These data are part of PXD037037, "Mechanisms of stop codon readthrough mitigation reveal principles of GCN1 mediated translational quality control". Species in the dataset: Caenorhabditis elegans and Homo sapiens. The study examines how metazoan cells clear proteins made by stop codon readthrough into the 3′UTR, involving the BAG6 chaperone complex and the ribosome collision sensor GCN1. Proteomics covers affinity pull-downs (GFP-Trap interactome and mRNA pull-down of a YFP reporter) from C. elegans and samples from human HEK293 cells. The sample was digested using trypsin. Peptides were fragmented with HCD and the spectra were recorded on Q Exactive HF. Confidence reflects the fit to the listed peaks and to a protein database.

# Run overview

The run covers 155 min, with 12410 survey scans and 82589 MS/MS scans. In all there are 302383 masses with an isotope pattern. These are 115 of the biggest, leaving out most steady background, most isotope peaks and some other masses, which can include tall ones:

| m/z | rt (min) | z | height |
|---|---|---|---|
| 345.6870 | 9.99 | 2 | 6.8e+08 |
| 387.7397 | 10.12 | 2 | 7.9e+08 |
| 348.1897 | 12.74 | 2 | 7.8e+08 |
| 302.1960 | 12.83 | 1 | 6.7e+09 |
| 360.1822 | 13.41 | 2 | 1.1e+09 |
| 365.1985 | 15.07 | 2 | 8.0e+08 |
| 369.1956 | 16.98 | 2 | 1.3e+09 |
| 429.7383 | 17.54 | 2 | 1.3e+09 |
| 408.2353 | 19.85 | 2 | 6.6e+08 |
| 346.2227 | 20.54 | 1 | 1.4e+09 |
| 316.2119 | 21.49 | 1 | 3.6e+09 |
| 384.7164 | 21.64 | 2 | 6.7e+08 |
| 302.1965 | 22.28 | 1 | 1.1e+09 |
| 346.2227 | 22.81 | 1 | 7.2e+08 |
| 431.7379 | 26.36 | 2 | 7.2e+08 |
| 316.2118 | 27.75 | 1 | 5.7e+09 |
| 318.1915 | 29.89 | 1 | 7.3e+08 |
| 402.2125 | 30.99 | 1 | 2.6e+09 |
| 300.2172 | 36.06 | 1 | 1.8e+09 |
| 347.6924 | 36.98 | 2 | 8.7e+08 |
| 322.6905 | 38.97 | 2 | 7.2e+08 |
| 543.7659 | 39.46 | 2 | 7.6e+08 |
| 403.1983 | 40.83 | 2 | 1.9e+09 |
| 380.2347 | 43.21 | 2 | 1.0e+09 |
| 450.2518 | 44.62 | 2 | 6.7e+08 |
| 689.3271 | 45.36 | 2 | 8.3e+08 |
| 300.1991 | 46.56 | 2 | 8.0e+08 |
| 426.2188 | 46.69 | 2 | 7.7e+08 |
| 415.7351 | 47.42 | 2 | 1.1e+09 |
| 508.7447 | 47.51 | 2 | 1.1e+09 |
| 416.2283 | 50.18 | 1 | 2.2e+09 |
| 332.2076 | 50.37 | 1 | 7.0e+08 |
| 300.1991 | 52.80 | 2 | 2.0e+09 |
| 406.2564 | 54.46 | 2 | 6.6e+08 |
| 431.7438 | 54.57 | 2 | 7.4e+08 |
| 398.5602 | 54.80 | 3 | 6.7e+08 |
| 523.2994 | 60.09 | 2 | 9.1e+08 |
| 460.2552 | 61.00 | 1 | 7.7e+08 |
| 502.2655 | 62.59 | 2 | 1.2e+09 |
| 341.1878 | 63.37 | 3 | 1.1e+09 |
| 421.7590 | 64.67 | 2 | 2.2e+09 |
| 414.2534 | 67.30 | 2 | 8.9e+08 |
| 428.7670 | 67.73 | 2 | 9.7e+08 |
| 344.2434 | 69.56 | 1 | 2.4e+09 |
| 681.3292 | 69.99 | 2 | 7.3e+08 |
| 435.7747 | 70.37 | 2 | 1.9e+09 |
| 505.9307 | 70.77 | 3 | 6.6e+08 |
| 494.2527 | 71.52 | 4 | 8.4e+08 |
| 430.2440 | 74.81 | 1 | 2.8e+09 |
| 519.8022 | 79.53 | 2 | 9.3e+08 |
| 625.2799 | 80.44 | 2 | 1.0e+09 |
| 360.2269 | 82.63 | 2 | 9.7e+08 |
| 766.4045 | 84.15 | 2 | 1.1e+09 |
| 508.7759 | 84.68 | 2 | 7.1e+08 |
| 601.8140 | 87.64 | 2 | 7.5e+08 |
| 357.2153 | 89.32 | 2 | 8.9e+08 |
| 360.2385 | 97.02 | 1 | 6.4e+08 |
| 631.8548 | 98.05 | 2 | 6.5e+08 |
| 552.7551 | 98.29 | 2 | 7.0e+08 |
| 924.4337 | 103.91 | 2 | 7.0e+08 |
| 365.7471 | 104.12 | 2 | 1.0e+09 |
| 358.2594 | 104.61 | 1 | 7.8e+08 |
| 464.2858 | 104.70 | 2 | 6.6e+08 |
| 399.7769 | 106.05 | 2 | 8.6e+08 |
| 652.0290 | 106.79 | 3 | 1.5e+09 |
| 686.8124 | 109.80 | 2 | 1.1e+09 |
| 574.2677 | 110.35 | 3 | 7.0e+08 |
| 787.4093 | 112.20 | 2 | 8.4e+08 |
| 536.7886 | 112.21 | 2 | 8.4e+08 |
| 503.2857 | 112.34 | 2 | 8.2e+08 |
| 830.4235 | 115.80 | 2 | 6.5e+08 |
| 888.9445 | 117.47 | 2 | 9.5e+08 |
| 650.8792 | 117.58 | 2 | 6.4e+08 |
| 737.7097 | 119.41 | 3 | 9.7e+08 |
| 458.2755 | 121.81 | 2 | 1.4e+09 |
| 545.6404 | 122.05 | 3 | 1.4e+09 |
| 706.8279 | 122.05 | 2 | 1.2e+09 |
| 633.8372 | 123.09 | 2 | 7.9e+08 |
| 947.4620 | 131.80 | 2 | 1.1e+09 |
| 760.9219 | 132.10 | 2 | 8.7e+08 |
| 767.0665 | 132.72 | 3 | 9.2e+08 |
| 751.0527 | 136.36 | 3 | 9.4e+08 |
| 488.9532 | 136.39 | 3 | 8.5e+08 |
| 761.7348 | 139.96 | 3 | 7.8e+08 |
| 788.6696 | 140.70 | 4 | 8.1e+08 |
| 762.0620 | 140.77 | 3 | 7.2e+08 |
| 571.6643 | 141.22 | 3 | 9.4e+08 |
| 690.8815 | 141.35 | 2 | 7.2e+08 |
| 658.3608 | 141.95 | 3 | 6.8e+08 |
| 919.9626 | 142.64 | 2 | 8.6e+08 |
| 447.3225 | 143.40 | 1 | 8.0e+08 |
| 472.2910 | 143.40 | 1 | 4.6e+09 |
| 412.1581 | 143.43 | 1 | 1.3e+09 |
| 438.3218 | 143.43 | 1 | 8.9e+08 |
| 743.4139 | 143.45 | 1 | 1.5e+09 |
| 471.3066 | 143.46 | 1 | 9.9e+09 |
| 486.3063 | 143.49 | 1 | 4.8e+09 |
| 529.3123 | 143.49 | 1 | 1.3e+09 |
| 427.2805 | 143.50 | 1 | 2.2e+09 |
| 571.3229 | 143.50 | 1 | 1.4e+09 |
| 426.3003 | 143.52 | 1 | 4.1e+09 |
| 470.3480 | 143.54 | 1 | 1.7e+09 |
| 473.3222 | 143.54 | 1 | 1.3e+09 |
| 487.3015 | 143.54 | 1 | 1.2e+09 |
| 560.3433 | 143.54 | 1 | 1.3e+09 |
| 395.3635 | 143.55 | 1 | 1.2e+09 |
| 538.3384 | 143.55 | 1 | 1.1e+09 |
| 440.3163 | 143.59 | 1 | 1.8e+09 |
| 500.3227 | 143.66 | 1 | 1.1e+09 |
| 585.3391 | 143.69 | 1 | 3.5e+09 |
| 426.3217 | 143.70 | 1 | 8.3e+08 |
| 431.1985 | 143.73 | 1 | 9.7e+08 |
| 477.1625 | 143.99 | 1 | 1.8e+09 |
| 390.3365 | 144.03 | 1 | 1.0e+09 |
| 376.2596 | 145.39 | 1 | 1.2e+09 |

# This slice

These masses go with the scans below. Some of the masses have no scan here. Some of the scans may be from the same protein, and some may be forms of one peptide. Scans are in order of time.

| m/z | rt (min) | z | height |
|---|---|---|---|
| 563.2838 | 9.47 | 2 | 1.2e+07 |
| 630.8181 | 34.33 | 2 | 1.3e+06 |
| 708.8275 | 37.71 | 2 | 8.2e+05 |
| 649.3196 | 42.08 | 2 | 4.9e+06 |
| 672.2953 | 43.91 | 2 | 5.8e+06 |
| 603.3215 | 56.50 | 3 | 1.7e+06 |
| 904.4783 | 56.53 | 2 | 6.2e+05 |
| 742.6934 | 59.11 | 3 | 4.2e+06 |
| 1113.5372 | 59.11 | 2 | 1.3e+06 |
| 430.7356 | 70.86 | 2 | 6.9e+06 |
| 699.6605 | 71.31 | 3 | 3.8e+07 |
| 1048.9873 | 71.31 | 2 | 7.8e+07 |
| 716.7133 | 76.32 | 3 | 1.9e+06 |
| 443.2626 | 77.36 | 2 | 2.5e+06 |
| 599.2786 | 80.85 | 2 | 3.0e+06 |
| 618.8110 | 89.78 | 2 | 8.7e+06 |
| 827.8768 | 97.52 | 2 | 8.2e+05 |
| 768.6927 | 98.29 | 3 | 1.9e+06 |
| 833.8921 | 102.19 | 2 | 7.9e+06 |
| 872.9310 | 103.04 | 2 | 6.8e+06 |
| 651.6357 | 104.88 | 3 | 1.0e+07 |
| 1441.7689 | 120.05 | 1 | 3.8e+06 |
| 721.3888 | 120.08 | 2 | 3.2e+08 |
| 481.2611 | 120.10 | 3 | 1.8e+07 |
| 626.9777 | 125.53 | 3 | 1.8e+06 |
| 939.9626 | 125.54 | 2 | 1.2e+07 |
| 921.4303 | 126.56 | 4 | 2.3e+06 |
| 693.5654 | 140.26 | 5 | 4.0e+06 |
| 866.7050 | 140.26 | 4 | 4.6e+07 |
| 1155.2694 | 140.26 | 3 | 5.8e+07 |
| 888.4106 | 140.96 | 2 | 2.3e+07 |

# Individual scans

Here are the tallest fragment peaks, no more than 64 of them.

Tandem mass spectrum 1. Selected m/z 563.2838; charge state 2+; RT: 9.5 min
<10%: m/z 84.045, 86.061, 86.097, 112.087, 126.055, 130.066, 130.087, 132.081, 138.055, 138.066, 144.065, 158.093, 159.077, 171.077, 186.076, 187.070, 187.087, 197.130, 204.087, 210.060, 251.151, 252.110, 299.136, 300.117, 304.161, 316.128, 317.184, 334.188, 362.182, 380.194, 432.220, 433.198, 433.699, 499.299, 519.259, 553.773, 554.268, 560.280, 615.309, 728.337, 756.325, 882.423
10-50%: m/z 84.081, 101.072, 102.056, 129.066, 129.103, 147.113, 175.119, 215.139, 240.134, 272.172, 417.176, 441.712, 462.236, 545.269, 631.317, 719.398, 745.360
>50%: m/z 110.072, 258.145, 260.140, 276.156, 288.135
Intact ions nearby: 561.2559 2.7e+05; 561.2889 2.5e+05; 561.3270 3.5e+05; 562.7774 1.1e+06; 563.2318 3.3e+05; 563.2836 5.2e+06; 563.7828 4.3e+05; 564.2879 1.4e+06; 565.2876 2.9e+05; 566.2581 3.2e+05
Interpreted peaks: 175.119 -> y1 +R; 304.161 -> y2 +E; 432.220 -> y3 +Q; 560.280 -> y4 +Q; 631.317 -> y5 +A; 745.360 -> y6 +N; 882.423 -> y7 +H; 441.712 -> y7^2; 380.194 -> b3 +ELH; 158.093 -> y1-NH3; 728.337 -> y6-NH3; 433.198 -> y7-NH3^2; 362.182 -> b3-H2O; 102.056 -> a1; 215.139 -> a2; 553.773 -> parent-H2O^2; 554.268 -> parent-NH3^2; 84.045 -> Imm-E-H2O; 86.097 -> Imm-L/I; 101.072 -> Imm-Q; 110.072 -> Imm-H; 112.087 -> Imm-R-NH3; 433.699 -> y7-NH3^2 iso1
First choice: ELHNAQQER via the M+1 peak - fairly high, 90%

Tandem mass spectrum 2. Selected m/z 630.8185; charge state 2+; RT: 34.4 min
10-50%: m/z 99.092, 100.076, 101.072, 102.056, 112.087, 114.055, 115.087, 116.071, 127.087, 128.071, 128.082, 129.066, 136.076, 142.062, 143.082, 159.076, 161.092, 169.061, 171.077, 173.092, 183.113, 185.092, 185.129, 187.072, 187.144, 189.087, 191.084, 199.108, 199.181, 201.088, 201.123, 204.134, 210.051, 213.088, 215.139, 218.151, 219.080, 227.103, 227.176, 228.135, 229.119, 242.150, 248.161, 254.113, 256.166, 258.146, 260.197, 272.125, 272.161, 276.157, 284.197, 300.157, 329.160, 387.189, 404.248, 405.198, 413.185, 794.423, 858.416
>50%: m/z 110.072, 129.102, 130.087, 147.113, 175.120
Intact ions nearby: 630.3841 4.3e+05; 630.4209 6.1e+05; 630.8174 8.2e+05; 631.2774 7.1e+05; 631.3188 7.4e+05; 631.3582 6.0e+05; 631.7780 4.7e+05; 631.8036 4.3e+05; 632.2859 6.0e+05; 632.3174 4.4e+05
Interpreted peaks: 147.113 -> y1 +K; 276.157 -> y2 +E; 858.416 -> y7; 189.087 -> b2 +ST; 129.102 -> y1-H2O; 130.087 -> y1-NH3; 258.146 -> y2-H2O; 171.077 -> b2-H2O; 272.125 -> b3-H2O; 161.092 -> a2; 102.056 -> Imm-E; 110.072 -> Imm-H
First choice: STTINAM[+15.9949]LHEK - fairly high, 90%

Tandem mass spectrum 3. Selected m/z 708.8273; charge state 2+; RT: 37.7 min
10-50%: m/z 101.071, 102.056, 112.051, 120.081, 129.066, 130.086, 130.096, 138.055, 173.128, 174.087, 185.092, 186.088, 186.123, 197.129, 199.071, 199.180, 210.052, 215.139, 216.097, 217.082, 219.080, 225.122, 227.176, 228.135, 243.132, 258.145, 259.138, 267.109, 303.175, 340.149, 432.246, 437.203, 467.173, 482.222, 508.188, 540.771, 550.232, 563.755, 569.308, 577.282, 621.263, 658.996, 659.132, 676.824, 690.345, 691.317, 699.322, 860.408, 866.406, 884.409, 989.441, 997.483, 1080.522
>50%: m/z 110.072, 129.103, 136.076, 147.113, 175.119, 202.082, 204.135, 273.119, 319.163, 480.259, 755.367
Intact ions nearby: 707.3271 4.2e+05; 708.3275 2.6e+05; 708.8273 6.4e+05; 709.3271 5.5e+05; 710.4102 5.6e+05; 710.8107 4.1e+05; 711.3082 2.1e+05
Interpreted peaks: 147.113 -> y1 +K; 204.135 -> y2 +G; 319.163 -> y3 +D; 432.246 -> y4 +L; 569.308 -> y5 +H; 755.367 -> y7 +GE; 884.409 -> y8 +E; 997.483 -> y9 +L; 202.082 -> b2 +NS; 273.119 -> b3 +A; 129.103 -> y1-H2O; 130.086 -> y1-NH3; 186.123 -> y2-H2O; 866.406 -> y8-H2O; 563.755 -> y10-H2O^2; 174.087 -> a2; 676.824 -> parent-CH4SO^2; 102.056 -> Imm-E; 110.072 -> Imm-H
First choice: NSAM[+15.9949]LEGEHLDGK - high, 99%

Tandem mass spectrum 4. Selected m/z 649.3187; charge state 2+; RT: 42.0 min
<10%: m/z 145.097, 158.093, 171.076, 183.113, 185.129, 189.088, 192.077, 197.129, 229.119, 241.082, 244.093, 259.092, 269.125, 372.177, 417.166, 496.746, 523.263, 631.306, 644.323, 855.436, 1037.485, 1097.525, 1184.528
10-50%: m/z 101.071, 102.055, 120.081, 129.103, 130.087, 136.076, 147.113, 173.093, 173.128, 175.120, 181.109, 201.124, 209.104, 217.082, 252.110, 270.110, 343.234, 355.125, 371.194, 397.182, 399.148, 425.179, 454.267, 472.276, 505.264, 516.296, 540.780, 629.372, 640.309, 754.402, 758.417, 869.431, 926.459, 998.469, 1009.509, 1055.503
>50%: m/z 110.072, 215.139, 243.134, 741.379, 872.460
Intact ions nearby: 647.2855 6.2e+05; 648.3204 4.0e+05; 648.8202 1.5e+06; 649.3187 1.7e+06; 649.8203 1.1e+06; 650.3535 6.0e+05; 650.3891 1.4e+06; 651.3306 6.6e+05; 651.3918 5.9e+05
Interpreted peaks: 147.113 -> y1 +K; 343.234 -> y3 +PV; 472.276 -> y4 +E; 644.323 -> y6 +GD; 741.379 -> y7 +P; 371.194 -> y7^2; 869.431 -> y9 +GA; 926.459 -> y10 +G; 1055.503 -> y11 +E; 243.134 -> b2 +IE; 372.177 -> b3 +E; 129.103 -> y1-H2O; 130.087 -> y1-NH3; 454.267 -> y4-H2O; 1037.485 -> y11-H2O; 215.139 -> a2; 640.309 -> parent-H2O^2; 244.093 -> internal EGG; 270.110 -> internal PGD; 399.148 -> internal PGDE; 102.055 -> Imm-E
First choice: IEEGGAPGDEPVK - high, 99%

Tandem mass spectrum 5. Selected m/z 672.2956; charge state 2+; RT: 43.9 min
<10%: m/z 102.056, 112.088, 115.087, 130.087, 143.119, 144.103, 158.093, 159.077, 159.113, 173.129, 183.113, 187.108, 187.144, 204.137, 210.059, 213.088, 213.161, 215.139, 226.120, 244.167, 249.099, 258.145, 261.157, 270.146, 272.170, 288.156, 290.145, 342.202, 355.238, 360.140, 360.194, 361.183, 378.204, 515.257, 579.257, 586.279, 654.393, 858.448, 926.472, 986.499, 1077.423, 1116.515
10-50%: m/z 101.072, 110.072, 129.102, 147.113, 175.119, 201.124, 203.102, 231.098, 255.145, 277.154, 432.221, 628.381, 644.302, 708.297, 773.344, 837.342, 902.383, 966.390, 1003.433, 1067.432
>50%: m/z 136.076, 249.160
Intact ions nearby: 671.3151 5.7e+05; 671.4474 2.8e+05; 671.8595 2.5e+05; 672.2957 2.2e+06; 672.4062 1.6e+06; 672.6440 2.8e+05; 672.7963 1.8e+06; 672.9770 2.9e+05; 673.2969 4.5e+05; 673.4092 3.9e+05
Interpreted peaks: 175.119 -> y1 +R; 290.145 -> y2 +D; 361.183 -> y3 +A; 432.221 -> y4 +A; 579.257 -> y5 +M[+15.9949]; 708.297 -> y6 +E; 837.342 -> y7 +E; 966.390 -> y8 +E; 1067.432 -> y9 +T; 277.154 -> b2 +YL; 378.204 -> b3 +T; 158.093 -> y1-NH3; 515.257 -> y5-CH4SO; 644.302 -> y6-CH4SO; 773.344 -> y7-CH4SO; 902.383 -> y8-CH4SO; 1003.433 -> y9-CH4SO; 1116.515 -> y10-CH4SO; 360.194 -> b3-H2O; 249.160 -> a2; 187.144 -> internal LT-CO; 203.102 -> internal TE-CO; 213.088 -> internal TE-H2O; 215.139 -> internal LT; 231.098 -> internal TE; 360.140 -> internal TEE; 102.056 -> Imm-E; 112.088 -> Imm-R-NH3; 136.076 -> Imm-Y
First choice: YLTEEEM[+15.9949]AADR - high, 99%

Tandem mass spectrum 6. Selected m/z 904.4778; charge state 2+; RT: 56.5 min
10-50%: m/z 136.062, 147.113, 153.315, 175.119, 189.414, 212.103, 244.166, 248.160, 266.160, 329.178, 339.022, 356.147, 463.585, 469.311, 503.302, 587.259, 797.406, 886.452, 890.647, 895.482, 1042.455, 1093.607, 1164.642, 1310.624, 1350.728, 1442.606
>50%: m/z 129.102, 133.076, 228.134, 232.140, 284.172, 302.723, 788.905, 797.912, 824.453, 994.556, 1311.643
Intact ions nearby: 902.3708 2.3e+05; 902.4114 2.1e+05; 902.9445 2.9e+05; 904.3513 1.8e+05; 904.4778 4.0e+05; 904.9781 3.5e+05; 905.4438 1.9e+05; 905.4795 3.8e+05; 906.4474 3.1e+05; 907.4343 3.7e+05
Interpreted peaks: 147.113 -> y1 +K; 244.166 -> y2 +P; 469.311 -> y4 +PK; 824.453 -> y7 +PEE; 895.482 -> y8 +A; 994.556 -> y9 +V; 1093.607 -> y10 +V; 1350.728 -> y13 +GEA; 228.134 -> b2 +VQ; 329.178 -> b3 +T; 129.102 -> y1-H2O; 356.147 -> internal PEE
First choice: VQTEGEAVVAPEEPKPK - high, 99%

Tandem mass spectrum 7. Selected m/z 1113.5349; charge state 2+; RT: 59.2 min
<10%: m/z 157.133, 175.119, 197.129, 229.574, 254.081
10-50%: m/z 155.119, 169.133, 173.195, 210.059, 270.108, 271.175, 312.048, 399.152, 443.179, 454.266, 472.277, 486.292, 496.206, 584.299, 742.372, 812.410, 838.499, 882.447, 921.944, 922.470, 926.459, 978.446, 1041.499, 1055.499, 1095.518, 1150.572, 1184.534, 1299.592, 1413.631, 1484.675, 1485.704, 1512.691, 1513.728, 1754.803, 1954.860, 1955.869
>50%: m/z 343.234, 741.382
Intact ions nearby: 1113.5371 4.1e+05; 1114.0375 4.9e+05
Interpreted peaks: 343.234 -> y3 +PVK; 472.277 -> y4 +E; 741.382 -> y7 +PGD; 812.410 -> y8 +A; 926.459 -> y10 +GG; 1055.499 -> y11 +E; 1184.534 -> y12 +E; 1512.691 -> y15 +TNI; 1954.860 -> y19; 271.175 -> b3 +KAA; 584.299 -> b6 +PTD; 1041.499 -> b10; 1299.592 -> b12 +EE; 1413.631 -> b14 +GG; 1484.675 -> b15 +A; 454.266 -> y4-H2O; 169.133 -> internal PV-CO; 197.129 -> internal PV; 270.108 -> internal PGD; 399.152 -> internal PGDE; 1955.869 -> y19 iso1
First choice: KAAPTDETNIEEGGAPGDEPVK via the M+1 peak - fairly high, 90%

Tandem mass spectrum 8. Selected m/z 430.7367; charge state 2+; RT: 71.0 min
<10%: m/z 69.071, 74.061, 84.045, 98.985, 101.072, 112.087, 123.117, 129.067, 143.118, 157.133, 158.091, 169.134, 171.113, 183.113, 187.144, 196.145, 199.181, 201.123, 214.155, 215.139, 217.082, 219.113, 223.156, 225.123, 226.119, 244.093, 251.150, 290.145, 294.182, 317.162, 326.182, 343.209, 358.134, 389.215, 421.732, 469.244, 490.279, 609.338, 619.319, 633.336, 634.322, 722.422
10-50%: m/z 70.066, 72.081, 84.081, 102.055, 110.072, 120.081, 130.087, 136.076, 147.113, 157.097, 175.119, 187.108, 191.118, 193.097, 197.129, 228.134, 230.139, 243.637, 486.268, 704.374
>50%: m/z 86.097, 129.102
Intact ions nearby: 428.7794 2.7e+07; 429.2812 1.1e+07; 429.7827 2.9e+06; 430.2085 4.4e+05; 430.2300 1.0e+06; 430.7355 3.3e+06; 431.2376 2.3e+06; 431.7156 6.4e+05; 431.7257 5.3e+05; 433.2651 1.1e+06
Interpreted peaks: 175.119 -> y1 +R; 290.145 -> y2 +D; 389.215 -> y3 +V; 486.268 -> y4 +P; 243.637 -> y4^2; 633.336 -> y5 +F; 704.374 -> y6 +A; 157.097 -> b2 +GV; 228.134 -> b3 +A; 158.091 -> y1-NH3; 469.244 -> y4-NH3; 129.102 -> a2; 421.732 -> parent-H2O^2; 143.118 -> internal VA-CO; 169.134 -> internal PV-CO; 171.113 -> internal VA; 191.118 -> internal AF-CO; 197.129 -> internal PV; 219.113 -> internal AF; 70.066 -> Imm-P; 72.081 -> Imm-V; 112.087 -> Imm-R-NH3; 120.081 -> Imm-F
First choice: GVAFPVDR - high, 99%

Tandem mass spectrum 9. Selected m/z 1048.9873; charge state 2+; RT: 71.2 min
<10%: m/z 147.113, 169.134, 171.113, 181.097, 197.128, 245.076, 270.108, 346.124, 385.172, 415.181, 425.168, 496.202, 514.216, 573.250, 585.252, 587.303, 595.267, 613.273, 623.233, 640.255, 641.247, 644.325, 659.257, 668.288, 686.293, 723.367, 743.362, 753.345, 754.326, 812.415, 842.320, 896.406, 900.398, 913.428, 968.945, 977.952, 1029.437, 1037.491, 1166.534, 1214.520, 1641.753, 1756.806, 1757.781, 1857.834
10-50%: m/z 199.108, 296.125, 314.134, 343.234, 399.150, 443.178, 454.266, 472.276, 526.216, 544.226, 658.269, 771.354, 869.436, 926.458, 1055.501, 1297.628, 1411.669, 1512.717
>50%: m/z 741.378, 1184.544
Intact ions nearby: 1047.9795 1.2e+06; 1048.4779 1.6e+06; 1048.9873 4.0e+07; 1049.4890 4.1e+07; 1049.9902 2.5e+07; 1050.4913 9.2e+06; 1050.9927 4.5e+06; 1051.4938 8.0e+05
Against scan 4, this peptide measures about 799.34 Da heavier. Recurring here: scan 4's y1, y3, y4, y6, y7, y9, y10 and y11.
Interpreted peaks: 147.113 -> y1 +K; 343.234 -> y3 +PV; 472.276 -> y4 +E; 587.303 -> y5 +D; 644.325 -> y6 +G; 741.378 -> y7 +P; 812.415 -> y8 +A; 869.436 -> y9 +G; 926.458 -> y10 +G; 1055.501 -> y11 +E; 1184.544 -> y12 +E; 1297.628 -> y13 +I; 1411.669 -> y14 +N; 1512.717 -> y15 +T; 1641.753 -> y16 +E; 1857.834 -> y18 +TD; 977.952 -> y19^2 +P; 585.252 -> b6; 686.293 -> b7 +T; 913.428 -> b9 +NI; 454.266 -> y4-H2O; 723.367 -> y7-H2O; 1037.491 -> y11-H2O; 1166.534 -> y12-H2O; 968.945 -> y19-H2O^2; 668.288 -> b7-H2O; 896.406 -> b9-NH3; 169.134 -> internal PV-CO; 171.113 -> internal PT-CO; 181.097 -> internal PT-H2O; 197.128 -> internal PV; 199.108 -> internal PT; 245.076 -> internal DE; 270.108 -> internal PGD; 296.125 -> internal PTD-H2O; 314.134 -> internal PTD; 346.124 -> internal TDE; 385.172 -> internal APTD; 399.150 -> internal PGDE; 443.178 -> internal PTDE; 496.202 -> internal PGDEP; 544.226 -> internal PTDET; 658.269 -> internal PTDETN
First choice: AAPTDETNIEEGGAPGDEPVK - high, 99%

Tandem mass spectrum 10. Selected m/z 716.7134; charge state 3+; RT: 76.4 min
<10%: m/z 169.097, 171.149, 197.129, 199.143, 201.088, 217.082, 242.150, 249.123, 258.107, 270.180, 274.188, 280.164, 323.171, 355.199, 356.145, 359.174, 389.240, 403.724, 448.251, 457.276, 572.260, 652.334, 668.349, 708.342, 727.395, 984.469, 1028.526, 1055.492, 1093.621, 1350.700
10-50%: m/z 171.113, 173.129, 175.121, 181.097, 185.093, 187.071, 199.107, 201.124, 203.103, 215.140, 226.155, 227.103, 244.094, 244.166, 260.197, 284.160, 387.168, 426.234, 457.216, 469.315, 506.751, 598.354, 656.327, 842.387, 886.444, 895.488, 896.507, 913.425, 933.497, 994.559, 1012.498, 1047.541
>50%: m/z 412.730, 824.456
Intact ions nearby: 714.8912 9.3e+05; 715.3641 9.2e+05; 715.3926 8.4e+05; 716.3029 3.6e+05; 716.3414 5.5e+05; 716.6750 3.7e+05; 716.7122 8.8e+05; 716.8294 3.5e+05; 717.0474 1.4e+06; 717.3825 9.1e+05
Against scan 6, this peptide measures about 340.18 Da heavier. Recurring here: scan 6's y2, y4, y7, y8, y9, y10 and y13.
Interpreted peaks: 244.166 -> y2 +PK; 469.315 -> y4 +PK; 598.354 -> y5 +E; 727.395 -> y6 +E; 824.456 -> y7 +P; 412.730 -> y7^2; 895.488 -> y8 +A; 448.251 -> y8^2; 994.559 -> y9 +V; 1093.621 -> y10 +V; 1350.700 -> y13 +GEA; 984.469 -> b10; 1055.492 -> b11 +A; 226.155 -> y2-H2O; 355.199 -> y6-H2O^2; 403.724 -> y7-H2O^2; 323.171 -> b4-H2O; 652.334 -> b7-NH3; 258.107 -> internal GEA; 270.180 -> internal AVV; 356.145 -> internal PEE; 426.234 -> internal PTVQ; 656.327 -> internal PTVQTE
First choice: AAPTVQTEGEAVVAPEEPKPK - high, 99%

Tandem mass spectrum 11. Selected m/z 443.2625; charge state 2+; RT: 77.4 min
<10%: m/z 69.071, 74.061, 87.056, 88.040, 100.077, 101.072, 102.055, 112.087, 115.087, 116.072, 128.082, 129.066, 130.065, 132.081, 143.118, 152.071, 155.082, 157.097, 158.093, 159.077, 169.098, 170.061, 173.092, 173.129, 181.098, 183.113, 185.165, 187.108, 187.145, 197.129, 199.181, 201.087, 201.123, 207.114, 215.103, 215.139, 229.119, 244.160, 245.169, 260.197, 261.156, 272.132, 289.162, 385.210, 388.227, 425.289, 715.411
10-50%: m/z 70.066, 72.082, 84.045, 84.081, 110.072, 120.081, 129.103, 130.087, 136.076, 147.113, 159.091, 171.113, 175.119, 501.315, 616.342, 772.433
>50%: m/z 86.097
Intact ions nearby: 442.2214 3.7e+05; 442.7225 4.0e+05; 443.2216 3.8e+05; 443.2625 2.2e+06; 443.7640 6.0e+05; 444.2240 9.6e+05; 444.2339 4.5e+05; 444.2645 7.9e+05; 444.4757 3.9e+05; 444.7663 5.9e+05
Interpreted peaks: 175.119 -> y1 +R; 289.162 -> y2 +N; 388.227 -> y3 +V; 501.315 -> y4 +L; 616.342 -> y5 +D; 715.411 -> y6 +V; 772.433 -> y7 +G; 171.113 -> b2 +IG; 385.210 -> b4 +VD; 158.093 -> y1-NH3; 143.118 -> a2; 129.103 -> internal GV-CO; 157.097 -> internal GV; 187.108 -> internal VD-CO; 201.123 -> internal DL-CO; 215.103 -> internal VD; 229.119 -> internal DL; 72.082 -> Imm-V; 86.097 -> Imm-L/I; 87.056 -> Imm-N; 88.040 -> Imm-D; 112.087 -> Imm-R-NH3
First choice: IGVDLVNR - high, 99%

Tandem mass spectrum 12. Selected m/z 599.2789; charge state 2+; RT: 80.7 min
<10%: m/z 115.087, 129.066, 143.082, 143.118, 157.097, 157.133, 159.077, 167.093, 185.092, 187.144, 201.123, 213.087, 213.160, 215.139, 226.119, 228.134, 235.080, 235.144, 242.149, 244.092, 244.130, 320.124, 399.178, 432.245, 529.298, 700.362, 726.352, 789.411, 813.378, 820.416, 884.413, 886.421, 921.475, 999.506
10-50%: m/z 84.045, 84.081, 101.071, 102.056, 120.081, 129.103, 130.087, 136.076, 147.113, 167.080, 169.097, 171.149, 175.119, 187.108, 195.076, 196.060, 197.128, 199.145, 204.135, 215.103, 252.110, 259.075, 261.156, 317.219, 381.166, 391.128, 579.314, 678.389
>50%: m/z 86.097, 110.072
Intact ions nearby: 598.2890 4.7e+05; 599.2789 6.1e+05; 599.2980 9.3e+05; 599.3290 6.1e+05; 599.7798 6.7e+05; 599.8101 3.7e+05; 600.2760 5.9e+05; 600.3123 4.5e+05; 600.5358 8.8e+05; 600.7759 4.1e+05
Interpreted peaks: 147.113 -> y1 +K; 317.219 -> y3 +GL; 432.245 -> y4 +D; 579.314 -> y5 +F; 678.389 -> y6 +V; 921.475 -> y8 +DQ; 129.103 -> y1-H2O; 130.087 -> y1-NH3; 789.411 -> y7-NH3; 213.087 -> b2-CH4SO; 259.075 -> b2-H2O; 102.056 -> a1; 320.124 -> internal FDG; 391.128 -> internal M[+15.9949]DQ; 84.045 -> Imm-E-H2O; 84.081 -> Imm-K-NH3; 86.097 -> Imm-L/I; 101.071 -> Imm-Q; 120.081 -> Imm-F
First choice: EM[+15.9949]DQVFDGLK - high, 99%

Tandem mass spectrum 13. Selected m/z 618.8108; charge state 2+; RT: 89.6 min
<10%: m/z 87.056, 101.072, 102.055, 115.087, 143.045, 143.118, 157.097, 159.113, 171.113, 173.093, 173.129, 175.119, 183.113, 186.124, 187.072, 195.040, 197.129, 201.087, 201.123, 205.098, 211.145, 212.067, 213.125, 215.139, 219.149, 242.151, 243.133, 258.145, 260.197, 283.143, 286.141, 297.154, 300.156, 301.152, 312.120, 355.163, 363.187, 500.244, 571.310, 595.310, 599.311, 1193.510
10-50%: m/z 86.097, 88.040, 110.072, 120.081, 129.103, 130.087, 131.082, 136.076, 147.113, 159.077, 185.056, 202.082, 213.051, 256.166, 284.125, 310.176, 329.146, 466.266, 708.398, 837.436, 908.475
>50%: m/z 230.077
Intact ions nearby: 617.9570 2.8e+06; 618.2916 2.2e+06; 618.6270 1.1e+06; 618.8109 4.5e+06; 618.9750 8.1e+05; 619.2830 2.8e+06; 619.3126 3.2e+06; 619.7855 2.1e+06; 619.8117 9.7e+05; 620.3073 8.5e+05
Interpreted peaks: 147.113 -> y1 +K; 310.176 -> y2 +Y; 466.266 -> y4 +GV; 595.310 -> y5 +E; 708.398 -> y6 +L; 837.436 -> y7 +E; 908.475 -> y8 +A; 230.077 -> b2 +DN; 329.146 -> b3 +V; 129.103 -> y1-H2O; 130.087 -> y1-NH3; 212.067 -> b2-H2O; 213.051 -> b2-NH3; 312.120 -> b3-NH3; 88.040 -> a1; 202.082 -> a2; 301.152 -> a3; 143.118 -> internal VA-CO; 157.097 -> internal GV; 159.077 -> internal EG-CO; 171.113 -> internal VA; 173.093 -> internal AE-CO; 187.072 -> internal EG; 201.087 -> internal AE; 215.139 -> internal EL-CO; 243.133 -> internal EL; 286.141 -> internal EGV; 300.156 -> internal VAE; 86.097 -> Imm-L/I; 87.056 -> Imm-N; 102.055 -> Imm-E; 136.076 -> Imm-Y
First choice: DNVAELEGVYK - high, 99%

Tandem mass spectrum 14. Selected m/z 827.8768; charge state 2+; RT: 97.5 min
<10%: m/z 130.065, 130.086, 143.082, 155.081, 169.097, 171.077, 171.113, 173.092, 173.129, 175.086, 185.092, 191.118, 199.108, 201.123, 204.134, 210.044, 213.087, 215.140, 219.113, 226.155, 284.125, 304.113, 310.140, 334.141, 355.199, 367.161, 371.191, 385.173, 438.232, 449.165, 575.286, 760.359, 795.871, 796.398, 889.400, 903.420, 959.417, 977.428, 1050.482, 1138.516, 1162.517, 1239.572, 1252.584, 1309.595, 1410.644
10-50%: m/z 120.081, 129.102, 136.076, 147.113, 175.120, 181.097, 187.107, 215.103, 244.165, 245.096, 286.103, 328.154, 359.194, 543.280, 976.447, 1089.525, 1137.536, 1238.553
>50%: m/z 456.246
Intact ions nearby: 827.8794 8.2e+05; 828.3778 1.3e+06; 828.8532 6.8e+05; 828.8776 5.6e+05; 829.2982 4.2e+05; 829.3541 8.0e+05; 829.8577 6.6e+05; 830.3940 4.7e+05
Interpreted peaks: 147.113 -> y1 +K; 359.194 -> y3 +PD; 456.246 -> y4 +P; 543.280 -> y5 +S; 903.420 -> y8 +SSW; 1050.482 -> y9 +F; 1137.536 -> y10 +S; 1238.553 -> y11 +T; 1309.595 -> y12 +A; 1410.644 -> y13 +T; 245.096 -> b2 +M[+15.9949]P; 129.102 -> y1-H2O; 130.086 -> y1-NH3; 438.232 -> y4-H2O; 181.097 -> b2-CH4SO; 795.871 -> parent-CH4SO^2; 310.140 -> internal PPD; 371.191 -> internal PTAT; 120.081 -> Imm-F
First choice: M[+15.9949]PTATSFSSWSPPDK - high, 99%

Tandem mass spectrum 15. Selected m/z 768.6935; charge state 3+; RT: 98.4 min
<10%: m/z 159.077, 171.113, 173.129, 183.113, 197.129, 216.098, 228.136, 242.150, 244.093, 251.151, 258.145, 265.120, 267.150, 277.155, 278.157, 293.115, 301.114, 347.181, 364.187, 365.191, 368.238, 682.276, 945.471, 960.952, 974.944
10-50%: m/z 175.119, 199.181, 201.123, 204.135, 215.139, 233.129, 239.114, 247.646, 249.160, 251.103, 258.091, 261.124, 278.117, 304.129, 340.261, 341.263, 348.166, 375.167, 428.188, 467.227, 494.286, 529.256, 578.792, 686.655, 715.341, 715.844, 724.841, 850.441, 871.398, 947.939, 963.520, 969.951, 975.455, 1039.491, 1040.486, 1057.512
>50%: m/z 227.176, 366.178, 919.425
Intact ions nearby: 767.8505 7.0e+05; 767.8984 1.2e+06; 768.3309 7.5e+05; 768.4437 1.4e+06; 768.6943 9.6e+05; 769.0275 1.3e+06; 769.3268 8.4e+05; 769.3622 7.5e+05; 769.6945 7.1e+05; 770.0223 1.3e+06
Interpreted peaks: 175.119 -> y1 +R; 494.286 -> y3 +RY; 247.646 -> y3^2; 1057.512 -> y8; 529.256 -> y8^2; 578.792 -> y9^2 +V; 724.841 -> y11^2 +YE; 919.425 -> y14^2 +PYE; 969.951 -> y15^2 +T; 366.178 -> b3 +DIH; 467.227 -> b4 +T; 1039.491 -> y8-H2O; 1040.486 -> y8-NH3; 715.844 -> y11-H2O^2; 960.952 -> y15-H2O^2; 348.166 -> b3-H2O; 974.944 -> b16-H2O^2; 201.123 -> a2; 197.129 -> internal VP; 233.129 -> internal PY-CO; 239.114 -> internal HT; 251.151 -> internal IH; 261.124 -> internal PY; 265.120 -> internal TY; 293.115 -> internal YE; 682.276 -> internal PYEYE
First choice: DIHTPYEYEVPSTYDRYR - fairly high, 90%

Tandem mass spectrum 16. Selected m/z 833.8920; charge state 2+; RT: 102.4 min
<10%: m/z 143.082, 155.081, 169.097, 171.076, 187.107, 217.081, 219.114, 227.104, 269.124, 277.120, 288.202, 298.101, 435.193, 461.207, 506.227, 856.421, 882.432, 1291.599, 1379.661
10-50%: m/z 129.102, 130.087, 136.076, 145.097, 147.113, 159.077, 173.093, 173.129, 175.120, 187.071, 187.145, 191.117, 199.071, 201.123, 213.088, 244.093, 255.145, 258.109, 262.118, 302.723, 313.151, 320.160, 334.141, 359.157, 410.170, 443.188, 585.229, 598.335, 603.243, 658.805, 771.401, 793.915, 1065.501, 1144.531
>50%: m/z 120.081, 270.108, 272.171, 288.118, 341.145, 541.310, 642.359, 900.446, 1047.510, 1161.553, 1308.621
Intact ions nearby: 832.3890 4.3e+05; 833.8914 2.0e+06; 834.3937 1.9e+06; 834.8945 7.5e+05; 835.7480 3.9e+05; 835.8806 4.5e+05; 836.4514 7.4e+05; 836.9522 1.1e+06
Interpreted peaks: 175.120 -> y1 +R; 272.171 -> y2 +P; 541.310 -> y5 +PAT; 642.359 -> y6 +T; 771.401 -> y7 +E; 900.446 -> y8 +E; 1047.510 -> y9 +F; 1161.553 -> y10 +N; 1308.621 -> y11 +F; 1379.661 -> y12 +A; 187.071 -> b2 +AD; 288.118 -> b3 +T; 359.157 -> b4 +A; 506.227 -> b5 +F; 255.145 -> y2-NH3; 882.432 -> y8-H2O; 1144.531 -> y10-NH3; 1291.599 -> y11-NH3; 270.108 -> b3-H2O; 341.145 -> b4-H2O; 603.243 -> b6-NH3; 159.077 -> a2; 145.097 -> internal TA-CO; 155.081 -> internal TA-H2O; 169.097 -> internal PA; 173.093 -> internal TA; 191.117 -> internal AF-CO; 199.071 -> internal DT-H2O; 217.081 -> internal DT; 219.114 -> internal AF; 262.118 -> internal FN; 277.120 -> internal FE; 320.160 -> internal TAF; 120.081 -> Imm-F
First choice: ADTAFNFEETPATPR - high, 99%

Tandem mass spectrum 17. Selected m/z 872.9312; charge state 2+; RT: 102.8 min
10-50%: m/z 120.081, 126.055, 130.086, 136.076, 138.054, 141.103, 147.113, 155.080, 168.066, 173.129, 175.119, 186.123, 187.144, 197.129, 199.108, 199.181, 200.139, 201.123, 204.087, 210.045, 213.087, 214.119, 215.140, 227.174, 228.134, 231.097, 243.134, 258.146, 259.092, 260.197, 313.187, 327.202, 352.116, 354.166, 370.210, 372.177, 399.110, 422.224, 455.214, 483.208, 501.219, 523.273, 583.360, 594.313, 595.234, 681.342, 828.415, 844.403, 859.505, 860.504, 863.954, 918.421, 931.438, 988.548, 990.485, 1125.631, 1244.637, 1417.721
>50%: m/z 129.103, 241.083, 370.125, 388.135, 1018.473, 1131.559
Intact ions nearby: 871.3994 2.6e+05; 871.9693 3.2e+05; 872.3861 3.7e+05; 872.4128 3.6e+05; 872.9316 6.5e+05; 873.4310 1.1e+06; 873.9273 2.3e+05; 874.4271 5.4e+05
Interpreted peaks: 147.113 -> y1 +K; 422.224 -> y4 +SST; 523.273 -> y5 +T; 594.313 -> y6 +A; 681.342 -> y7 +S; 844.403 -> y8 +Y; 931.438 -> y9 +S; 1018.473 -> y10 +S; 1131.559 -> y11 +L; 1244.637 -> y12 +L; 259.092 -> b2 +EE; 388.135 -> b3 +E; 501.219 -> b4 +L; 129.103 -> y1-H2O; 130.086 -> y1-NH3; 241.083 -> b2-H2O; 370.125 -> b3-H2O; 483.208 -> b4-H2O; 231.097 -> a2; 173.129 -> internal LS-CO; 199.181 -> internal LL-CO; 201.123 -> internal LS; 215.140 -> internal EL-CO; 227.174 -> internal LL; 243.134 -> internal EL; 354.166 -> internal EEL-H2O; 372.177 -> internal EEL; 136.076 -> Imm-Y
First choice: EEELLLSSYSATSSTK - high, 99%

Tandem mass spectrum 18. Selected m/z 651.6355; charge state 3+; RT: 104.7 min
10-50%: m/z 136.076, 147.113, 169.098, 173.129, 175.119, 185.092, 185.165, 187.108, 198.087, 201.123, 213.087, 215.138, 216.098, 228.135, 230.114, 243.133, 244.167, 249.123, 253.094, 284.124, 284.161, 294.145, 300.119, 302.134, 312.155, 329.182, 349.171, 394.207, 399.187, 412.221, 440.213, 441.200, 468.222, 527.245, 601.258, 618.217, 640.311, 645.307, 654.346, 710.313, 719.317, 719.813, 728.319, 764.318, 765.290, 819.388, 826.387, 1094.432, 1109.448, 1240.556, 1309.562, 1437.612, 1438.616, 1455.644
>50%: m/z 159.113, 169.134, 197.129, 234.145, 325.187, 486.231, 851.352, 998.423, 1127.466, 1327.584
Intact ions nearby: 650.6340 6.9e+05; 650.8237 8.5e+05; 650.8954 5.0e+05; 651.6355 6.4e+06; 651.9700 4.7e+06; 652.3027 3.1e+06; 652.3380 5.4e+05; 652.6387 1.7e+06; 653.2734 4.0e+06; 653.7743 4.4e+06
Interpreted peaks: 147.113 -> y1 +K; 234.145 -> y2 +S; 349.171 -> y3 +D; 486.231 -> y4 +H; 601.258 -> y5 +D; 764.318 -> y6 +Y; 851.352 -> y7 +S; 998.423 -> y8 +F; 1127.466 -> y9 +E; 1240.556 -> y10 +L; 1327.584 -> y11 +S; 1455.644 -> y12 +Q; 728.319 -> y12^2; 826.387 -> y14^2 +PV; 187.108 -> b2 +VS; 302.134 -> b3 +D; 399.187 -> b4 +P; 468.222 -> y4-H2O; 1109.448 -> y9-H2O; 1309.562 -> y11-H2O; 1437.612 -> y12-H2O; 1438.616 -> y12-NH3; 719.317 -> y12-H2O^2; 719.813 -> y12-NH3^2; 169.098 -> b2-H2O; 284.124 -> b3-H2O; 159.113 -> a2; 169.134 -> internal PV-CO; 173.129 -> internal SL-CO; 185.092 -> internal DP-CO; 197.129 -> internal PV; 198.087 -> internal QS-H2O; 201.123 -> internal SL; 213.087 -> internal DP; 215.138 -> internal LE-CO; 216.098 -> internal QS; 228.135 -> internal VQ; 243.133 -> internal LE; 253.094 -> internal DH; 300.119 -> internal SDP; 312.155 -> internal DPV; 325.187 -> internal PVQ; 329.182 -> internal QSL; 412.221 -> internal PVQS; 440.213 -> internal DPVQ; 654.346 -> internal PVQSLE; 136.076 -> Imm-Y
First choice: VSDPVQSLEFSYDHDSK - high, 99%

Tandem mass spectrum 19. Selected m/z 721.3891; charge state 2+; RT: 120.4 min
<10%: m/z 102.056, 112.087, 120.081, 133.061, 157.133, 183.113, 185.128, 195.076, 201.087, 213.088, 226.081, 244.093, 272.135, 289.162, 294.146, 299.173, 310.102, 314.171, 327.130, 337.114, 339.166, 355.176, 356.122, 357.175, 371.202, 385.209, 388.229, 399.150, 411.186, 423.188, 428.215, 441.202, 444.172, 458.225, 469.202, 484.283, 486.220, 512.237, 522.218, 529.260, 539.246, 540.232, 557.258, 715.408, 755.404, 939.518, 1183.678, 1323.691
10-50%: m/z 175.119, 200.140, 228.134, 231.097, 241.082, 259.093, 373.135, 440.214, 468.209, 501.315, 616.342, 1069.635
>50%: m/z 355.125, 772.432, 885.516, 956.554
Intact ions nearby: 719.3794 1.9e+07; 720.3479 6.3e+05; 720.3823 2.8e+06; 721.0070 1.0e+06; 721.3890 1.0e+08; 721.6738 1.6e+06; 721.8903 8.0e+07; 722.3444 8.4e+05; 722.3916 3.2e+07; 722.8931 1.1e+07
Relative to scan 11, the neutral mass is about 556.25 Da heavier. Recurring here: that scan's y1, y2, y3, y4, y5, y6 and y7.
Interpreted peaks: 175.119 -> y1 +R; 289.162 -> y2 +N; 388.229 -> y3 +V; 501.315 -> y4 +L; 616.342 -> y5 +D; 715.408 -> y6 +V; 772.432 -> y7 +G; 885.516 -> y8 +I; 956.554 -> y9 +A; 1069.635 -> y10 +I; 1183.678 -> y11 +N; 259.093 -> b2 +EE; 373.135 -> b3 +N; 486.220 -> b4 +I; 557.258 -> b5 +A; 272.135 -> y2-NH3; 371.202 -> y3-NH3; 484.283 -> y4-NH3; 755.404 -> y7-NH3; 939.518 -> y9-NH3; 241.082 -> b2-H2O; 355.125 -> b3-H2O; 468.209 -> b4-H2O; 539.246 -> b5-H2O; 540.232 -> b5-NH3; 102.056 -> a1; 231.097 -> a2; 458.225 -> a4; 529.260 -> a5; 157.133 -> internal IA-CO; 185.128 -> internal IA; 200.140 -> internal NI-CO; 226.081 -> internal EN-H2O; 228.134 -> internal NI; 244.093 -> internal EN; 299.173 -> internal NIA; 339.166 -> internal ENI-H2O; 357.175 -> internal ENI; 385.209 -> internal IGVD; 428.215 -> internal ENIA; 112.087 -> Imm-R-NH3
First choice: EENIAIGVDLVNR - high, 99%

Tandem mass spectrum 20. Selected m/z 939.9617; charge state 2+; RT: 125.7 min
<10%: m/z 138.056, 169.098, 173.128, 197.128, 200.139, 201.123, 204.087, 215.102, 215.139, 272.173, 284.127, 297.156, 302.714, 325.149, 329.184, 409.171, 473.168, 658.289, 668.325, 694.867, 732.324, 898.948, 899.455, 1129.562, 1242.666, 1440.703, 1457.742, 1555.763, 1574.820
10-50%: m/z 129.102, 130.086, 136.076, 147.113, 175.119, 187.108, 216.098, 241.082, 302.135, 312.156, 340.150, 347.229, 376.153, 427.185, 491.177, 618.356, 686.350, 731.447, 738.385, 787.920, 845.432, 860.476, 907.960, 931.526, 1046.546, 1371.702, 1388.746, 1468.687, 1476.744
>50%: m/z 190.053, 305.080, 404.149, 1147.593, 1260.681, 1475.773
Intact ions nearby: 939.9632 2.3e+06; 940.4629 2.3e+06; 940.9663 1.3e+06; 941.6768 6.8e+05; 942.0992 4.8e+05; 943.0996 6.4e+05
Interpreted peaks: 147.113 -> y1 +K; 347.229 -> y3 +SL; 618.356 -> y5 +RD; 731.447 -> y6 +L; 860.476 -> y7 +E; 931.526 -> y8 +A; 1046.546 -> y9 +D; 1147.593 -> y10 +T; 1260.681 -> y11 +L; 1388.746 -> y12 +Q; 694.867 -> y12^2; 1475.773 -> y13 +S; 738.385 -> y13^2; 1574.820 -> y14 +V; 787.920 -> y14^2; 845.432 -> y15^2 +D; 190.053 -> b1 +[+42.0106]-M[+15.9949]; 305.080 -> b2 +D; 404.149 -> b3 +V; 491.177 -> b4 +S; 732.324 -> b6 +QL; 129.102 -> y1-H2O; 130.086 -> y1-NH3; 1242.666 -> y11-H2O; 1371.702 -> y12-NH3; 686.350 -> y12-NH3^2; 1457.742 -> y13-H2O; 241.082 -> b2-CH4SO; 340.150 -> b3-CH4SO; 427.185 -> b4-CH4SO; 473.168 -> b4-H2O; 668.325 -> b6-CH4SO; 1468.687 -> b13-CH4SO; 376.153 -> a3; 907.960 -> parent-CH4SO^2; 169.098 -> internal VS-H2O; 173.128 -> internal SL-CO; 187.108 -> internal VS; 197.128 -> internal LT-H2O; 201.123 -> internal SL; 215.102 -> internal DV; 215.139 -> internal LT; 216.098 -> internal SQ; 302.135 -> internal DVS; 329.184 -> internal SQL
First choice: [+42.0106]-M[+15.9949]DVSQLTDAELRDSLK - high, 99%

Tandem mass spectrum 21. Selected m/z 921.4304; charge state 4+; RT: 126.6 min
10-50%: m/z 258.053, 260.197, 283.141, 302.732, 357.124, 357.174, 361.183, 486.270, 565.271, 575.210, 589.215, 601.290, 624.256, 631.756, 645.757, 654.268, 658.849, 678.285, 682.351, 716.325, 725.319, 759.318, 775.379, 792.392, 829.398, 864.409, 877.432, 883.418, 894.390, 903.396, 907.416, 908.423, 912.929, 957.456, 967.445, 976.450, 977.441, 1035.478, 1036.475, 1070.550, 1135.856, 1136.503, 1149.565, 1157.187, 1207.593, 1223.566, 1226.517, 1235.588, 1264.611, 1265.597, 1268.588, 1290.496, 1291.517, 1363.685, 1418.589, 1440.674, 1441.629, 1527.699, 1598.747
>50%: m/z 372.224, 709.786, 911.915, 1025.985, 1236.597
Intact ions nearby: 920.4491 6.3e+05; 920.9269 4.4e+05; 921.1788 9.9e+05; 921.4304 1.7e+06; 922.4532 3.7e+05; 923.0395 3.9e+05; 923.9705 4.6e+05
Interpreted peaks: 372.224 -> y3 +PQK; 486.270 -> y4 +N; 601.290 -> y5 +D; 716.325 -> y6 +D; 829.398 -> y7 +L; 957.456 -> y8 +Q; 1070.550 -> y9 +L; 1207.593 -> y10 +H; 1264.611 -> y11 +G; 1363.685 -> y12 +V; 682.351 -> y12^2; 775.379 -> y14^2 +GE; 883.418 -> y16^2 +SE; 911.915 -> y17^2 +G; 976.450 -> y18^2 +E; 1025.985 -> y19^2 +V; 903.396 -> y17-NH3^2; 967.445 -> y18-H2O^2; 1226.517 -> b12-H2O; 1440.674 -> b14-CH4SO; 357.174 -> internal QVE; 624.256 -> internal PQGM[+15.9949]GH
First choice: VLPQGM[+15.9949]GHTTCCFLQVEGSEGEVGHLQLDDNPQK - medium, 75%; VLP[+15.9949]QGMGHTTCCFLQVEGSEGEVGHLQLDDNPQK - very low, 10%
Too few site-determining ions to place the modification firmly.

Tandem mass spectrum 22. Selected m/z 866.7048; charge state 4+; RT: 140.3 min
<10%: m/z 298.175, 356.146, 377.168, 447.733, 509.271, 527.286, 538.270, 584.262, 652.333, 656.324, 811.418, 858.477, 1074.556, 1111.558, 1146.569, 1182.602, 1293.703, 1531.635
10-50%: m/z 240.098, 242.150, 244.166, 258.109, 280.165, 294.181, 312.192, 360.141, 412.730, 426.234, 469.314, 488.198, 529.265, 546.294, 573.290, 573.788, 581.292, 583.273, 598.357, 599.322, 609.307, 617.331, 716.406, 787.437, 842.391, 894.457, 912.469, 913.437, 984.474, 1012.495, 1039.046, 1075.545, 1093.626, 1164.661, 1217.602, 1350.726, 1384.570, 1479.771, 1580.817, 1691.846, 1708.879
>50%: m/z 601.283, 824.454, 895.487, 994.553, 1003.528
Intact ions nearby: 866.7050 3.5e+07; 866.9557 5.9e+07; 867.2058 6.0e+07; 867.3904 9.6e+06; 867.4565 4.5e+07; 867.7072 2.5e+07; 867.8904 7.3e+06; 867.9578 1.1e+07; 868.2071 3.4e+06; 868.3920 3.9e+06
Against scan 10, the neutral mass is about 1315.67 Da heavier. Recurring here: that scan's y4, y5, y7, y7^2, y8, y9, y10 and y13.
Interpreted peaks: 244.166 -> y2 +PK; 469.314 -> y4 +PK; 598.357 -> y5 +E; 824.454 -> y7 +PE; 412.730 -> y7^2; 895.487 -> y8 +A; 994.553 -> y9 +V; 1093.626 -> y10 +V; 1164.661 -> y11 +A; 1293.703 -> y12 +E; 1350.726 -> y13 +G; 1479.771 -> y14 +E; 1580.817 -> y15 +T; 1708.879 -> y16 +Q; 1003.528 -> y19^2 +PTV; 1039.046 -> y20^2 +A; 1074.556 -> y21^2 +A; 360.141 -> b3 +TEE; 488.198 -> b4 +Q; 601.283 -> b5 +I; 811.418 -> b7 +PL; 912.469 -> b8 +T; 1146.569 -> b10 +YA; 1217.602 -> b11 +A; 1691.846 -> y16-NH3; 583.273 -> b5-H2O; 584.262 -> b5-NH3; 894.457 -> b8-H2O; 573.290 -> a5; 240.098 -> internal EQ-H2O; 242.150 -> internal QI; 258.109 -> internal EQ; 280.165 -> internal PTV-H2O; 294.181 -> internal PLT-H2O; 298.175 -> internal PTV; 312.192 -> internal PLT; 356.146 -> internal PEE; 426.234 -> internal PTVQ; 527.286 -> internal PTVQT; 546.294 -> internal PLTYA; 581.292 -> internal PEEPK; 617.331 -> internal PLTYAA; 656.324 -> internal PTVQTE
First choice: TEEQIPLTYAAVAAPTVQTEGEAVVAPEEPKPK - high, 99%

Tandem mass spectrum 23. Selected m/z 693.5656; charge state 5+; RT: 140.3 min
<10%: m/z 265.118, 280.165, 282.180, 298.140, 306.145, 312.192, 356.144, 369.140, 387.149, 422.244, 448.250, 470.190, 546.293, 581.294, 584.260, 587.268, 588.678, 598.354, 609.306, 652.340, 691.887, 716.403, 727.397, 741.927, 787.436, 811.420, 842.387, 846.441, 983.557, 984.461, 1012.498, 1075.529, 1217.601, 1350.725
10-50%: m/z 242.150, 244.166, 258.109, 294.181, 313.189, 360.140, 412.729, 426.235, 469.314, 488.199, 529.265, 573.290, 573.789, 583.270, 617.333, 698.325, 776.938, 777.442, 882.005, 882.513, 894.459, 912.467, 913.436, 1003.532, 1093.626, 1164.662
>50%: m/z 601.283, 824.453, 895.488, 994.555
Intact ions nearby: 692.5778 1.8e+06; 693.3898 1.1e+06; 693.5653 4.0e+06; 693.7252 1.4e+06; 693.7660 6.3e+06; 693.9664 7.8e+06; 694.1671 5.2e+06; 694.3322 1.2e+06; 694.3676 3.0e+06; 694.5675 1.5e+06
Same neutral mass as scan 22, in a different charge state and at about the same time. The peaks in common include that scan's y7, y7^2, y8, y9, y10, y11, y13 and y19^2.
Interpreted peaks: 244.166 -> y2 +PK; 469.314 -> y4 +PK; 598.354 -> y5 +E; 727.397 -> y6 +E; 824.453 -> y7 +P; 412.729 -> y7^2; 895.488 -> y8 +A; 448.250 -> y8^2; 994.555 -> y9 +V; 1093.626 -> y10 +V; 1164.662 -> y11 +A; 1350.725 -> y13 +GE; 1003.532 -> y19^2; 360.140 -> b3 +TEE; 488.199 -> b4 +Q; 601.283 -> b5 +I; 811.420 -> b7 +PL; 912.467 -> b8 +T; 1075.529 -> b9 +Y; 1217.601 -> b11 +AA; 470.190 -> b4-H2O; 583.270 -> b5-H2O; 584.260 -> b5-NH3; 894.459 -> b8-H2O; 573.290 -> a5; 242.150 -> internal QI; 258.109 -> internal EQ; 265.118 -> internal TY; 294.181 -> internal PLT-H2O; 298.140 -> internal APE; 306.145 -> internal YAA; 312.192 -> internal PLT; 313.189 -> internal AAVA; 356.144 -> internal PEE; 369.140 -> internal EEQ-H2O; 387.149 -> internal EEQ; 426.235 -> internal PTVQ; 546.293 -> internal PLTYA; 581.294 -> internal PEEPK; 617.333 -> internal PLTYAA
First choice: TEEQIPLTYAAVAAPTVQTEGEAVVAPEEPKPK - high, 99%

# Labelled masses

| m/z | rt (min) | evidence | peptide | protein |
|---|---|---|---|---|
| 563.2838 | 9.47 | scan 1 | ELHNAQQER via the M+1 peak | twf-2 |
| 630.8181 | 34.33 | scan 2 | STTINAM[+15.9949]LHEK | fzo-1 |
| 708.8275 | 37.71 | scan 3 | NSAM[+15.9949]LEGEHLDGK | aagr-3 |
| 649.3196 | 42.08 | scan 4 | IEEGGAPGDEPVK | cav-1 |
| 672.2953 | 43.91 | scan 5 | YLTEEEM[+15.9949]AADR | emr-1 |
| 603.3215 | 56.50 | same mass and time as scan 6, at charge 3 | VQTEGEAVVAPEEPKPK | cav-1 |
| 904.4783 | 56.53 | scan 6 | VQTEGEAVVAPEEPKPK | cav-1 |
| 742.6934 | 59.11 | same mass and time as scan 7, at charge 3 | KAAPTDETNIEEGGAPGDEPVK via the M+1 peak | cav-1 |
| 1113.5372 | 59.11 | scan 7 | KAAPTDETNIEEGGAPGDEPVK via the M+1 peak | cav-1 |
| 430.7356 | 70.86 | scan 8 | GVAFPVDR | twf-2 |
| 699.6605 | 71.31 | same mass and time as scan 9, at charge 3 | AAPTDETNIEEGGAPGDEPVK | cav-1 |
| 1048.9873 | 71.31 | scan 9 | AAPTDETNIEEGGAPGDEPVK | cav-1 |
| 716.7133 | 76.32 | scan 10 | AAPTVQTEGEAVVAPEEPKPK | cav-1 |
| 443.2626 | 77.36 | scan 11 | IGVDLVNR | cav-1 |
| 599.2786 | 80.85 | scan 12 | EM[+15.9949]DQVFDGLK | fzo-1 |
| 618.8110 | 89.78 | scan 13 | DNVAELEGVYK | fzo-1 |
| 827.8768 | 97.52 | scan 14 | M[+15.9949]PTATSFSSWSPPDK | Aggrecan core protein (H2KZS2) |
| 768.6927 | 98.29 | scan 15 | DIHTPYEYEVPSTYDRYR | Aggrecan core protein (H2KZS2) |
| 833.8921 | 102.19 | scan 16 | ADTAFNFEETPATPR | Aggrecan core protein (H2KZS2) |
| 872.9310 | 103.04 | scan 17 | EEELLLSSYSATSSTK | trap-3 |
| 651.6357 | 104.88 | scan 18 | VSDPVQSLEFSYDHDSK | aagr-3 |
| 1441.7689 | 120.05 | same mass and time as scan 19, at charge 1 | EENIAIGVDLVNR | cav-1 |
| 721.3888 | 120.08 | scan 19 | EENIAIGVDLVNR | cav-1 |
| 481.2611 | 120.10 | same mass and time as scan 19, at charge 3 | EENIAIGVDLVNR | cav-1 |
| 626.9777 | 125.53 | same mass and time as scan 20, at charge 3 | [+42.0106]-M[+15.9949]DVSQLTDAELRDSLK | emr-1 |
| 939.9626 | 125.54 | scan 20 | [+42.0106]-M[+15.9949]DVSQLTDAELRDSLK | emr-1 |
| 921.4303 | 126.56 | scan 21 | VLPQGM[+15.9949]GHTTCCFLQVEGSEGEVGHLQLDDNPQK (site uncertain) | fzo-1 |
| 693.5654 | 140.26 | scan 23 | TEEQIPLTYAAVAAPTVQTEGEAVVAPEEPKPK | cav-1 |
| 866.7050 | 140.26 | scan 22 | TEEQIPLTYAAVAAPTVQTEGEAVVAPEEPKPK | cav-1 |
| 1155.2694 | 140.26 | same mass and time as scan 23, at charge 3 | TEEQIPLTYAAVAAPTVQTEGEAVVAPEEPKPK | cav-1 |
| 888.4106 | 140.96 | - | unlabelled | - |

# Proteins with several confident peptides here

- Scans 1 and 8: 2 peptides of Twinfilin (twf-2, Q20173). These scans cover residues 149-157 and 170-177 of its 333 residues.
- Scans 2, 12, 13 and 21: 4 peptides of Transmembrane GTPase fzo-1 (fzo-1, Q23424). These scans cover residues 56-66, 114-158 and 704-713 of its 774 residues.
- Scans 3 and 18: 2 peptides of Glucosidase II subunit alpha (aagr-3, Q9U3F8). These scans cover residues 834-846 and 873-889 of its 910 residues.
- Scans 4, 6, 7, 9, 10, 11, 19, 22 and 23: 8 peptides of Caveolin-1 (cav-1, Q94051). These scans cover residues 9-41, 51-72 and 93-105 of its 235 residues.
- Scans 5 and 20: 2 peptides of Emerin homolog 1 (emr-1, O01971). These scans cover residues 1-16 and 103-113 of its 166 residues.
- Scans 14, 15 and 16: 3 peptides of Aggrecan core protein (CELE_T23E7.2, H2KZS2). These scans cover residues 435-449, 624-638 and 806-823 of its 988 residues.